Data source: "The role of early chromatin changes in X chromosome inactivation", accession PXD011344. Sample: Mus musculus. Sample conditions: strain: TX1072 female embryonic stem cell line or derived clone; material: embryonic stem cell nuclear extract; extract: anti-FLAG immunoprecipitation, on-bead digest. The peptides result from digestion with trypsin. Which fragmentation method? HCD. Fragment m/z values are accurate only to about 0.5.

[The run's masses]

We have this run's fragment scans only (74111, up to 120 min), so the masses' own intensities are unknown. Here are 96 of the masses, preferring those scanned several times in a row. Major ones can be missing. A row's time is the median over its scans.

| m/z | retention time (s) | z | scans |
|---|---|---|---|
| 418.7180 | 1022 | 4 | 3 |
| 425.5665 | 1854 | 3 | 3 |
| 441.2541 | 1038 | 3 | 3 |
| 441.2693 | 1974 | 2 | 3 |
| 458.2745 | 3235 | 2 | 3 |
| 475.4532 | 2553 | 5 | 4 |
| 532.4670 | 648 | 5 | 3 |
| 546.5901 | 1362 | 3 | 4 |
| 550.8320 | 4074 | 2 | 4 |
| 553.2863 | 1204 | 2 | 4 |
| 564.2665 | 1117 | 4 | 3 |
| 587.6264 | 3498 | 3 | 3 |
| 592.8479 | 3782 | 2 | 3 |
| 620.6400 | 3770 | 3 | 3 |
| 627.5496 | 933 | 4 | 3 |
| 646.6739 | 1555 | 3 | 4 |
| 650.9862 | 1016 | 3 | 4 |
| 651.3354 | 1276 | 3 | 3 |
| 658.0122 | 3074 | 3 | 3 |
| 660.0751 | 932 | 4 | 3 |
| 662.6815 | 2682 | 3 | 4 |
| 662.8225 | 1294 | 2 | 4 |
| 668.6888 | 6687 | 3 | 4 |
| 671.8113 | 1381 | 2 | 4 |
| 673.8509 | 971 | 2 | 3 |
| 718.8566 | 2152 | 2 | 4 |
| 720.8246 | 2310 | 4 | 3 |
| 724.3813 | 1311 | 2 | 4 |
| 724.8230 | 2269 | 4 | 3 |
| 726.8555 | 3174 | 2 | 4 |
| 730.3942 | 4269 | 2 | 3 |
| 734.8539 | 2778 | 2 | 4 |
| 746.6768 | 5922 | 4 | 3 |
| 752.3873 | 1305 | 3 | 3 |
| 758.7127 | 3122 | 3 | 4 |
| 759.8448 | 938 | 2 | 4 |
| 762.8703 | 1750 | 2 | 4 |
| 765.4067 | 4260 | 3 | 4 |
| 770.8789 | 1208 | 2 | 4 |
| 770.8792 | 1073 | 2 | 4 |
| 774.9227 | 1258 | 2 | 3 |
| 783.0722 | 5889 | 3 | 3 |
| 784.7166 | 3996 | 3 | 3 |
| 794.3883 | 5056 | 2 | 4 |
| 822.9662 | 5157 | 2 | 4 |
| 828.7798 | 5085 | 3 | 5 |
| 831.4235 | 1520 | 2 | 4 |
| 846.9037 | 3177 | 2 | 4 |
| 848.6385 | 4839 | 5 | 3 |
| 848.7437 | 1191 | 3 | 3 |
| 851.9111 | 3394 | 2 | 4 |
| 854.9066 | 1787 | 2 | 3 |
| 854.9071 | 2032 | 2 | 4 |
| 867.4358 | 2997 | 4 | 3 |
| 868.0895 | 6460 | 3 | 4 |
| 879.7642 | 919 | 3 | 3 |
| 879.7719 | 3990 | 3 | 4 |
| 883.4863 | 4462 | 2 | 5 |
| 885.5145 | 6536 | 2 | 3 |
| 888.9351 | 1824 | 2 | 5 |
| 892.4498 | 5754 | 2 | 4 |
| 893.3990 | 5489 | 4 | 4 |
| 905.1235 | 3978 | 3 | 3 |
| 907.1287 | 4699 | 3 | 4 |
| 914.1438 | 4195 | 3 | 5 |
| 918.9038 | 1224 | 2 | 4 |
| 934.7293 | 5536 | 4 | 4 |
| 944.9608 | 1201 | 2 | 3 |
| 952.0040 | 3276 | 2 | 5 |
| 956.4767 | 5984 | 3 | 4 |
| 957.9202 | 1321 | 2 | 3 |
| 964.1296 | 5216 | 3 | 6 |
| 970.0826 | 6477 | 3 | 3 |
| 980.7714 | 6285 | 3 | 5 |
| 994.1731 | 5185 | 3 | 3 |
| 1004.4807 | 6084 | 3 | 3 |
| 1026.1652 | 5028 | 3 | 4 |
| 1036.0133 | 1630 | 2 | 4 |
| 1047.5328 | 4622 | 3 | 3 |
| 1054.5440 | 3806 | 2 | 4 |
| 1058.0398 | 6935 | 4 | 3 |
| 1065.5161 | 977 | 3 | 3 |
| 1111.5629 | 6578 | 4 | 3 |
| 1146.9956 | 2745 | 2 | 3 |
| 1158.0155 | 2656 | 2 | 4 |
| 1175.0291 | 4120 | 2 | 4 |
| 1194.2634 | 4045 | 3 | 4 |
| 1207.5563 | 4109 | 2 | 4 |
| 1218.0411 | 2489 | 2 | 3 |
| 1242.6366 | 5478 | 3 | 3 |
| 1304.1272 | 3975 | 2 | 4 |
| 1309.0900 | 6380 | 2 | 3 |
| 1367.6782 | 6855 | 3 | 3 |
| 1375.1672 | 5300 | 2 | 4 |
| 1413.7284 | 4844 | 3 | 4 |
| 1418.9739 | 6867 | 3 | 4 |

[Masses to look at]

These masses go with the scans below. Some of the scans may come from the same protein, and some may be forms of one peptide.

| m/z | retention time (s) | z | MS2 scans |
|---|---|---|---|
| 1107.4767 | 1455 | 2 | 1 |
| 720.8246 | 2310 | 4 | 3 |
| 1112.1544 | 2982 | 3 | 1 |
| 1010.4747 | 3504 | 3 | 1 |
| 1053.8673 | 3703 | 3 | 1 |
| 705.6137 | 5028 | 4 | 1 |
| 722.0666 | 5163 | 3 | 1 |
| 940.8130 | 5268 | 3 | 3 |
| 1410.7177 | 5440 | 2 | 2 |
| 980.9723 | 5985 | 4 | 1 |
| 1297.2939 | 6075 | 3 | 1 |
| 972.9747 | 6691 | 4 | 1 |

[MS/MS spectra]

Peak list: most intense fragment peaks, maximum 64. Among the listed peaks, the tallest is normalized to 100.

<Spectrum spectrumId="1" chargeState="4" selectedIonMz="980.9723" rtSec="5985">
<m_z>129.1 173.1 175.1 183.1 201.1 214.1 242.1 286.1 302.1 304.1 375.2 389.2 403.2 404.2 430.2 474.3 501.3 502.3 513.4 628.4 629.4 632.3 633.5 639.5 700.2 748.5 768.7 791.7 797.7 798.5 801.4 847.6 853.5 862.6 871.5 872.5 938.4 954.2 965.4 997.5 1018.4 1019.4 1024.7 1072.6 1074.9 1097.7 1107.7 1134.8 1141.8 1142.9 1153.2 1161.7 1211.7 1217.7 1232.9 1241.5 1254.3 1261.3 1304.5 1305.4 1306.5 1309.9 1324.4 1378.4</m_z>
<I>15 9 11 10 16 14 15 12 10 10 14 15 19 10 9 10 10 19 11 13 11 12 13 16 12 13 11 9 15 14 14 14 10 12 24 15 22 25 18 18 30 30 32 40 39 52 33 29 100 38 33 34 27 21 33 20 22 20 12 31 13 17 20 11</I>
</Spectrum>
Matched peaks: no ion series assigned
Match: unknown

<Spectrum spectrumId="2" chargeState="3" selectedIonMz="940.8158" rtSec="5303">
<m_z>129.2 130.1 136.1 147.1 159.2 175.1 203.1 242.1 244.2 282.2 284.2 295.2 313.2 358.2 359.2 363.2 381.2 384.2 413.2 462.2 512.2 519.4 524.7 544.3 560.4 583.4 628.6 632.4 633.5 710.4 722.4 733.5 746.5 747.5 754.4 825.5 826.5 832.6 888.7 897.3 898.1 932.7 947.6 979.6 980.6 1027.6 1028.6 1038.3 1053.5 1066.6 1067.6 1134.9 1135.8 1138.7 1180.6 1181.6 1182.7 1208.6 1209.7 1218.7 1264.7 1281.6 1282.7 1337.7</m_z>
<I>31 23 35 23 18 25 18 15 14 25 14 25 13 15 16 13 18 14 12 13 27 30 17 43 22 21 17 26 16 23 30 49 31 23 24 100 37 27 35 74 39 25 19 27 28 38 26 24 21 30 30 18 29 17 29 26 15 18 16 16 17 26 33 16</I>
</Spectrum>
Matched peaks:
mz,ion
825.5,b8-H2O
897.3,y18^2+
733.5,y7
1027.6,b10
826.5,b8-H2O 13C
136.1,imm Y
746.5,b7
129.2,y1-H2O
519.4,y5
1066.6,y10
1180.6,y11
832.6,y8
979.6,y9
632.4,y6
1028.6,b10 13C
1281.6,y12
175.1,a2
282.2,b3-H2O
932.7,y19^2+
147.1,y1
583.4,b6
203.1,b2
1264.7,y12-NH3
359.2,y3
462.2,y4
Match: TTPPSVYPLAPGSAAQTNSM[Oxidation]VTLGCLVK via the M+1 peak
Confidence in the match: high
Next best: none
From: Ig gamma-1 chain C region, membrane-bound form (Ighg1, P01869)

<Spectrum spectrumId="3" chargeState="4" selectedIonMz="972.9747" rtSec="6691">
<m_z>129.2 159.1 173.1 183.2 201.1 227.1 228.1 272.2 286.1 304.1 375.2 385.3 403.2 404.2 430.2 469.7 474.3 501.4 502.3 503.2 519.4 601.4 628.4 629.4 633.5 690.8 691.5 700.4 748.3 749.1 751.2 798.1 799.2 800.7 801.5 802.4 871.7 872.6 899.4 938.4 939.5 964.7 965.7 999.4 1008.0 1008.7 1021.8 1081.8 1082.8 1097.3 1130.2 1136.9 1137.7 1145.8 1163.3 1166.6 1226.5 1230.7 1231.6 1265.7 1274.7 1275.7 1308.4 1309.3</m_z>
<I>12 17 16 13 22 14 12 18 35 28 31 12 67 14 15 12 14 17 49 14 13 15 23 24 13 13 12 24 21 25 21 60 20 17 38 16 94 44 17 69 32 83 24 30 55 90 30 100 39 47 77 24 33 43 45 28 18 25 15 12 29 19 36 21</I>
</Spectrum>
Matched peaks:
mz,ion
1081.8,y18^2+
871.7,y15^2+
964.7,y16^2+
1130.2,y29^3+ or b30^3+
938.4,y8
403.2,b4
798.1,y14^2+
1008.0,y17^2+
502.3,b5
1163.3,y30^3+
1145.8,y19^2+
801.5,y7
1308.4,y22^2+
286.1,b3-H2O
939.5,y8 13C
375.2,a4
1274.7,b12
1166.6,y10
304.1,b3
629.4,y5
700.4,y6
201.1,b2
748.3,y13^2+
1275.7,b12 13C
272.2,y2
159.1,imm W
501.4,y4
800.7,b15^2+
173.1,a2
802.4,y7 13C
601.4,b6
503.2,b5 13C
404.2,b4 13C
474.3,a5
519.4,y9^2+
690.8,y12^2+
633.5,y11^2+
183.2,b2-H2O
385.3,b4-H2O
1265.7,y11
Match: VTCVVVDISKDDPEVQFSWFVDDVEVHTAQTQPR
Confidence in the match: very high
Next best: none
From: Ig gamma-1 chain C region, membrane-bound form (Ighg1, P01869)

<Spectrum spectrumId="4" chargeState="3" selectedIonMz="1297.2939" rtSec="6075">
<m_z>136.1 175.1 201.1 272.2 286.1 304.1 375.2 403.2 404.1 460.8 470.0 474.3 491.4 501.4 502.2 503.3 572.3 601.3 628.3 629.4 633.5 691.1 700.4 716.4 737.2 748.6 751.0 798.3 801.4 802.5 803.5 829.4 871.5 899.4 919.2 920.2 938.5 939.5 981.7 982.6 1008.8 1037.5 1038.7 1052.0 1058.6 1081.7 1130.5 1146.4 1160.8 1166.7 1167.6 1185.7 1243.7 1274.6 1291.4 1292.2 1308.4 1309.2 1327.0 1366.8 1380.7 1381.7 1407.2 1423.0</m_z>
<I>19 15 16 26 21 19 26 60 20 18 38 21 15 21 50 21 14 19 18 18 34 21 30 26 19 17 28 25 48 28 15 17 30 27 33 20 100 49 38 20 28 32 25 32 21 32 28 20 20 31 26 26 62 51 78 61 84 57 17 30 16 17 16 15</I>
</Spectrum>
Matched peaks:
mz,ion
938.5,y8
1308.4,y22^2+
403.2,b4
1274.6,b12
502.2,b5
939.5,y8 13C
801.4,y7
981.7,b18^2+
470.0,y8^2+
633.5,y11^2+
1081.7,y18^2+
1037.5,y9
1166.7,y10
871.5,y15^2+
700.4,y6
802.5,y7 13C
751.0,b14^2+
375.2,a4
716.4,b7
1167.6,y10 13C
272.2,y2
1038.7,y9 13C
691.1,y12^2+
503.3,b5 13C
474.3,a5
286.1,b3-H2O
501.4,y4
404.1,b4 13C
304.1,b3
601.3,b6
629.4,y5
748.6,y13^2+
1381.7,y12 13C
829.4,b8
1380.7,y12
201.1,b2
175.1,y1
1423.0,y24^2+
Match: VTCVVVDISKDDPEVQFSWFVDDVEVHTAQTQPR via the M+1 peak
Confidence in the match: moderate
Next best: VTCVVVDISKDDPEVQ[Deamidated]FSWFVDDVEVHTAQTQPR, very low
From: Ig gamma-1 chain C region, membrane-bound form (Ighg1, P01869)

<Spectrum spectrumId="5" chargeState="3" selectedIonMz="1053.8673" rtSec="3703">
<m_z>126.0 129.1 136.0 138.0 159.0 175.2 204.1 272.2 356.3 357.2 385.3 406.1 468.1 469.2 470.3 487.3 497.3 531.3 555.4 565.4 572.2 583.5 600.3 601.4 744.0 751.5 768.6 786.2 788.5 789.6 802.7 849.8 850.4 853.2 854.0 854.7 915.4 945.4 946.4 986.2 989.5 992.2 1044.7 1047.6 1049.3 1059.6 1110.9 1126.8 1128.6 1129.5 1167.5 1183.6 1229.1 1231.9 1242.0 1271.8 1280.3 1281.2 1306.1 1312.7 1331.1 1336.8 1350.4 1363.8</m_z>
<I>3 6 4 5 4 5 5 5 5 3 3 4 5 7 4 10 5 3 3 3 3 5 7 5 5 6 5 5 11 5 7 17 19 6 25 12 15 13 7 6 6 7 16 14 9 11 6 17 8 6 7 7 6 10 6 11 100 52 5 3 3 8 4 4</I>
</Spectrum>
Matched peaks:
mz,ion
1280.3,y24^2+
854.0,y24^3+
1126.8,y21^2+
1044.7,b11-NH3
915.4,y26^3+
1047.6,p-H2O^3+
487.3,b5
1231.9,y23^2+
1049.3,y19^2+
1336.8,y25^2+
469.2,b5-H2O
600.3,b6
175.2,y1
406.1,y4
159.0,imm W
Match: ISQSALPPLPGSPAIQVNGEWETHKDSSGR via the M+1 peak
Confidence in the match: high
Next best: none
From: Rho GTPase-activating protein 12 (Arhgap12, Q8C0D4)

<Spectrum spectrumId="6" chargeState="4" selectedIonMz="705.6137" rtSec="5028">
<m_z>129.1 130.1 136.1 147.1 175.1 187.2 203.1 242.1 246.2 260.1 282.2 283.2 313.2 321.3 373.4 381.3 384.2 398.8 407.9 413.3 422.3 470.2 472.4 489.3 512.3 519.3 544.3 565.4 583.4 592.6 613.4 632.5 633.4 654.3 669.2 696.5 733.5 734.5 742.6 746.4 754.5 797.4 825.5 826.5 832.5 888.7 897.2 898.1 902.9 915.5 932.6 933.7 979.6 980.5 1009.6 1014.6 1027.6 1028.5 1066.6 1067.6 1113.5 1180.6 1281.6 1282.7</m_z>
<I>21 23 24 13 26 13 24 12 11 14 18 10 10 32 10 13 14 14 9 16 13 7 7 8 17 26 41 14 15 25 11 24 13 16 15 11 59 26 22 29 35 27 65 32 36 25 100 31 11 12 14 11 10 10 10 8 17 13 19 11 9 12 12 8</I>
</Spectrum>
Matched peaks:
mz,ion
897.2,y18^2+
825.5,b8-H2O
733.5,y7
832.5,y8
826.5,b8-H2O 13C
746.4,b7
175.1,a2
519.3,y5
734.5,y7 13C
203.1,b2
632.5,y6
136.1,imm Y
130.1,y1-NH3
129.1,y1-H2O
1066.6,y10
282.2,b3-H2O
1027.6,b10
583.4,b6
565.4,b6-H2O
932.6,y19^2+
260.1,y5^2+
147.1,y1
1028.5,b10 13C
1180.6,y11
1281.6,y12
1067.6,y10 13C
246.2,y2
1009.6,b10-H2O
979.6,y9
1282.7,y12 13C
Match: TTPPSVYPLAPGSAAQTNSM[Oxidation]VTLGCLVK
Confidence in the match: very high
Next best: none
From: Ig gamma-1 chain C region, membrane-bound form (Ighg1, P01869)

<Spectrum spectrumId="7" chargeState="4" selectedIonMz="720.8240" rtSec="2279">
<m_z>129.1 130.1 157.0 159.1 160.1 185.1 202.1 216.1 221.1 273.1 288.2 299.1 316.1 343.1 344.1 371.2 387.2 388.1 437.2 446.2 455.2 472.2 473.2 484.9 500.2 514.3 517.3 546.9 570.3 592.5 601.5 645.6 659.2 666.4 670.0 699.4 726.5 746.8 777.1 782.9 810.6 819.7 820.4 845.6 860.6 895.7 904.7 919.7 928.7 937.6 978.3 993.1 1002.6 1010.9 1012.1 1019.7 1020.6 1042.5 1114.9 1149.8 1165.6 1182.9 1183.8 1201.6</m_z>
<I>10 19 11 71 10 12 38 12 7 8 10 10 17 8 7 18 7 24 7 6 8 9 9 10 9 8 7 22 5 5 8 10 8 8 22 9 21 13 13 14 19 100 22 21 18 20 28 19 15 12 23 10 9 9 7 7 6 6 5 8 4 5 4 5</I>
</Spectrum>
Matched peaks:
mz,ion
819.7,y14^2+
159.1,imm W
202.1,b2
904.7,b16^2+
388.1,b3
546.9,y14^3+
670.0,y11^2+
726.5,y12^2+
810.6,y14-H2O^2+
130.1,y1-NH3
937.6,y16^2+
185.1,b2-NH3
129.1,y1-H2O
484.9,y12^3+
500.2,b4-NH3
1010.9,y17^2+
601.5,y10^2+
514.3,y4
517.3,b4
1201.6,y10
570.3,b5-H2O
1182.9,y21^2+
Match: SNWEAGNTFTC[Dioxidation]SVLHEGLHNHHTEK
Confidence in the match: high
Next best: none
From: Ig gamma-1 chain C region, membrane-bound form (Ighg1, P01869)

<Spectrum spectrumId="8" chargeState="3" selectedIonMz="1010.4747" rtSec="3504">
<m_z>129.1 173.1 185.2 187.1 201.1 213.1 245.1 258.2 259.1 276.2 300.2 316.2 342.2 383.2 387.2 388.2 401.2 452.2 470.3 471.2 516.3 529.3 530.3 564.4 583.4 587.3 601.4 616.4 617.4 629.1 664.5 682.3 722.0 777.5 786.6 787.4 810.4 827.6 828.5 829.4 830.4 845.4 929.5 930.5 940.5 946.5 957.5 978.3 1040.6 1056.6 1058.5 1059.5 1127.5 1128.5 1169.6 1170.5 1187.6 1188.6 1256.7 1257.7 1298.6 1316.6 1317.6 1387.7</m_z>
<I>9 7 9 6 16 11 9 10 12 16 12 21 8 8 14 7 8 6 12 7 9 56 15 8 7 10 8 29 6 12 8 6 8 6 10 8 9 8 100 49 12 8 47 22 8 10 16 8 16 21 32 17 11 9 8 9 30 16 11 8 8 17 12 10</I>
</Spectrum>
Matched peaks:
mz,ion
828.5,y8
529.3,y5
929.5,y9
1058.5,y10
1187.6,y11
616.4,y6
930.5,y9 13C
1056.6,b10
1316.6,y12
1059.5,y10 13C
276.2,y2
1040.6,y10-H2O
1188.6,y11 13C
957.5,b9
530.3,y5 13C
387.2,b4
1317.6,y12 13C
259.1,y2-NH3
300.2,b3
470.3,b5-H2O
1127.5,b11
213.1,b2
1256.7,b12
258.2,y2-H2O
786.6,b15^2+
1387.7,y13
185.2,a2
1170.5,y11-NH3
810.4,y8-H2O
1128.5,b11 13C
129.1,y1-H2O
940.5,b9-NH3
722.0,b14^2+
1257.7,b12 13C
664.5,b13^2+
564.4,b11^2+
1169.6,y11-H2O
601.4,b6
1298.6,y12-H2O
583.4,b6-H2O
617.4,y6 13C
777.5,b15-H2O^2+
Match: VLSSTINNQVAEADEAAEEETPDSPGVEK
Confidence in the match: very high
Next best: none
From: Rho GTPase-activating protein 12 (Arhgap12, Q8C0D4)

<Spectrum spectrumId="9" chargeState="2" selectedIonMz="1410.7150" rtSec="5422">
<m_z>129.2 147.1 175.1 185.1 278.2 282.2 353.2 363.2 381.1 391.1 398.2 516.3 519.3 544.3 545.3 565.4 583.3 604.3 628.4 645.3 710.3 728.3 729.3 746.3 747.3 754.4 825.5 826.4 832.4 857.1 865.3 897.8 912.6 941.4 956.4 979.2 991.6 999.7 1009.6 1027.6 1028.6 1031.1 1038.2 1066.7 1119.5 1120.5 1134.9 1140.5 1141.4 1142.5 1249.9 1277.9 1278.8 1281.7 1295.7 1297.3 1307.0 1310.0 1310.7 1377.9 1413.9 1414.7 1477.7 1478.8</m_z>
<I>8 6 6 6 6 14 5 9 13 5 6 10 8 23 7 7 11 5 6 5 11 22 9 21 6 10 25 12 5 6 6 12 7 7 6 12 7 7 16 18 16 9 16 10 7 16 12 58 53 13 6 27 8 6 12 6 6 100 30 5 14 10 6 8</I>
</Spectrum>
Compared with scan 6, the neutral mass is about 0.99 Da heavier. Recurring here: scan 6's b6, b7, b10, y1, y5, y8, y10 and y12.
Matched peaks:
mz,ion
1310.0,y26^2+
825.5,b8-H2O
728.3,b7-H2O
746.3,b7
1027.6,b10
1038.2,y21^2+
1009.6,b10-H2O
282.2,b3-H2O
897.8,y18^2+
826.4,b8-H2O 13C
583.3,b6
1066.7,y10
729.3,b7-H2O 13C
519.3,y5
129.2,y1-H2O
999.7,a10
1119.5,y22^2+
565.4,b6-H2O
747.3,b7 13C
185.1,b2-H2O
175.1,a2
1281.7,y12
147.1,y1
956.4,b9
832.4,y8
Match: TTPPSVYPLAPGSAAQ[Deamidated]TNSM[Oxidation]VTLGCLVK
Confidence in the match: moderate
Next best: TTPPSVYPLAPGSAAQTN[Deamidated]SM[Oxidation]VTLGCLVK, very low
The site of the modification is ambiguous.
From: Ig gamma-1 chain C region, membrane-bound form (Ighg1, P01869)

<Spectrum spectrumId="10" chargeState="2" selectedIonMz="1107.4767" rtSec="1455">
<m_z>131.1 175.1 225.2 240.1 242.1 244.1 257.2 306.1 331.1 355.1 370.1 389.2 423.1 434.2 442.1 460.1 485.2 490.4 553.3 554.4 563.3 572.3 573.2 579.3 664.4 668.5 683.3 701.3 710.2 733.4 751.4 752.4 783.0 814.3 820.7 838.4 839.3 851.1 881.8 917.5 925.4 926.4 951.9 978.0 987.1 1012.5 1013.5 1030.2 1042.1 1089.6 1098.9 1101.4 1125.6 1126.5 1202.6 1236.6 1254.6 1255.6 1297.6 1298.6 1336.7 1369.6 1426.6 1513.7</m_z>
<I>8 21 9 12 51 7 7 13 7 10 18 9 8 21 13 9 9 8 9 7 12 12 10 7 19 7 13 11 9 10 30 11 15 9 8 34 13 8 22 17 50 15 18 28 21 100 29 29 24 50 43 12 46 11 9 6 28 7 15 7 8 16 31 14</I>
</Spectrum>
Matched peaks:
mz,ion
1012.5,y9
242.1,b2
925.4,y8
1089.6,b10
1125.6,y10
1098.9,p-H2O^2+
838.4,y7
1426.6,y13
751.4,y6
1013.5,y9 13C
1254.6,y11
978.0,y18-H2O^2+
1042.1,y19-H2O^2+
987.1,y18^2+
175.1,y1
434.2,y3
664.4,y5
370.1,b3
1369.6,y12
926.4,y8 13C
1513.7,y14
306.1,y2
683.3,b6-H2O
839.3,y7 13C
572.3,b5
563.3,y4
701.3,b6
1126.5,y10 13C
752.4,y6 13C
733.4,y6-H2O
1202.6,b11
485.2,b4
225.2,b2-NH3
1255.6,y11 13C
1236.6,y11-H2O
Match: IQQDSESGDELSSSSTEQMR
Confidence in the match: very high
Next best: none
From: Rho GTPase-activating protein 12 (Arhgap12, Q8C0D4)

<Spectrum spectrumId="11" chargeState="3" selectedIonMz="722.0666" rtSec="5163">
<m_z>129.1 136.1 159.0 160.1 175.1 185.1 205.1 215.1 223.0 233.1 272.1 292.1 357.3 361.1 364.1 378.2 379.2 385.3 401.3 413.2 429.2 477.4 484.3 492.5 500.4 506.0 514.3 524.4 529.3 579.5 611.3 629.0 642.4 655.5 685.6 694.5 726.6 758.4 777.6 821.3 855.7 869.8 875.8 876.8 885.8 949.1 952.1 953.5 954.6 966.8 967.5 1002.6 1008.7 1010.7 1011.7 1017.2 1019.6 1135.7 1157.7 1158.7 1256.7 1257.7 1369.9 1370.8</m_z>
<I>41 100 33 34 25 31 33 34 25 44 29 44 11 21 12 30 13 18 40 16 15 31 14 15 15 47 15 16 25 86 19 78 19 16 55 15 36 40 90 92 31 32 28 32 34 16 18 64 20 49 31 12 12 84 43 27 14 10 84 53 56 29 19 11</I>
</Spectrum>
Matched peaks:
mz,ion
136.1,imm Y
821.3,y15^2+
777.6,y14^2+
579.5,y10^2+
1010.7,y9
1157.7,y10
629.0,y11^2+
953.5,y8
1256.7,y11
685.6,y12^2+
1158.7,y10 13C
966.8,y17^2+
506.0,y9^2+
233.1,b2
1011.7,y9 13C
401.3,y3
215.1,b2-H2O
205.1,a2
477.4,y8^2+
378.2,y6^2+ or b3-H2O
1257.7,y11 13C
1017.2,y18^2+
529.3,y4
175.1,y1
954.6,y8 13C
1369.9,y12
642.4,y5
611.3,b5
429.2,y7^2+
1370.8,y12 13C
Match: MTYQSIAIVFGPTLLKPER
Confidence in the match: very high
Next best: none
From: Rho GTPase-activating protein 12 (Arhgap12, Q8C0D4)

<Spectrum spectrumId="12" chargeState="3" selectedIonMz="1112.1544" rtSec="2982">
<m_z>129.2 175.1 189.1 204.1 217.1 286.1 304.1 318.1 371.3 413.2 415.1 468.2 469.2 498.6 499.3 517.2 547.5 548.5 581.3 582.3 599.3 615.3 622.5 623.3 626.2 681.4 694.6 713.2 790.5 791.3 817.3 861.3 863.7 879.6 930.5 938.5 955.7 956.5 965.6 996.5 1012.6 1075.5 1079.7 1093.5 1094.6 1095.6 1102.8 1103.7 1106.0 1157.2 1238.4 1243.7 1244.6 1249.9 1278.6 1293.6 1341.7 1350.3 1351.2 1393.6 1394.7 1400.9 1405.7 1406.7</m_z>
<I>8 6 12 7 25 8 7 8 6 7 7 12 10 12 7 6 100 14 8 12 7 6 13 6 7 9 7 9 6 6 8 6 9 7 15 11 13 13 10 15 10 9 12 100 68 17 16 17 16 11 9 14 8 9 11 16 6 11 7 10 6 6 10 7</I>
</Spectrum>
Matched peaks:
mz,ion
547.5,y10^2+
1093.5,y10
1094.6,y10 13C
217.1,b2
1106.0,p-H2O^3+
996.5,y9
955.7,y18^2+
582.3,y5
189.1,a2
468.2,y4
1278.6,y12
1350.3,y26^2+
1393.6,y13
1249.9,y24^2+
1075.5,y10-H2O
681.4,y6
129.2,y1-H2O
286.1,b3-H2O
304.1,b3
415.1,b4-H2O
1400.9,y27^2+
1394.7,y13 13C
371.3,y3
Match: SESETTNSTAMTAISDSNLDGQPPCDVNPHSK via the M+1 peak
Confidence in the match: moderate
Next best: SESETTNSTAMTAISDSN[Deamidated]LDGQPPCDVNPHSK, very low
Deamidation and a 13C precursor both add about 1 Da.
From: LIM domain only 7 (Lmo7, A0AAQ4VMV9)

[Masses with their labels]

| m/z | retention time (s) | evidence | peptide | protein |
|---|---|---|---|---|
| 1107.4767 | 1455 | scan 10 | IQQDSESGDELSSSSTEQMR | Arhgap12 |
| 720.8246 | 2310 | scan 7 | SNWEAGNTFTC[Dioxidation]SVLHEGLHNHHTEK | Ighg1 |
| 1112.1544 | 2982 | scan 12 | SESETTNSTAMTAISDSNLDGQPPCDVNPHSK via the M+1 peak (uncertain) | Lmo7 |
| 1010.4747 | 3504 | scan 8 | VLSSTINNQVAEADEAAEEETPDSPGVEK | Arhgap12 |
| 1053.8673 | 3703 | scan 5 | ISQSALPPLPGSPAIQVNGEWETHKDSSGR via the M+1 peak | Arhgap12 |
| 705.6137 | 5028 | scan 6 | TTPPSVYPLAPGSAAQTNSM[Oxidation]VTLGCLVK | Ighg1 |
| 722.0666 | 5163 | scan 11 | MTYQSIAIVFGPTLLKPER | Arhgap12 |
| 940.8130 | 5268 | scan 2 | TTPPSVYPLAPGSAAQTNSM[Oxidation]VTLGCLVK via the M+1 peak | Ighg1 |
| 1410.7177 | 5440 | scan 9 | TTPPSVYPLAPGSAAQ[Deamidated]TNSM[Oxidation]VTLGCLVK (site uncertain) | Ighg1 |
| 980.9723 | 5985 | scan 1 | no label | - |
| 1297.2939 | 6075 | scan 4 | VTCVVVDISKDDPEVQFSWFVDDVEVHTAQTQPR via the M+1 peak (modification uncertain) | Ighg1 |
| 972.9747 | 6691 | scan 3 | VTCVVVDISKDDPEVQFSWFVDDVEVHTAQTQPR | Ighg1 |

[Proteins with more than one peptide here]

- Scans 2, 3, 4, 6, 7 and 9: 3 peptides of Ig gamma-1 chain C region, membrane-bound form (Ighg1, P01869). These scans cover residues 3-30, 136-169 and 292-316 of its 393 residues.
- Scans 5, 8, 10 and 11: 4 peptides of Rho GTPase-activating protein 12 (Arhgap12, Q8C0D4). These scans cover residues 207-226, 249-278, 561-589 and 791-809 of its 838 residues.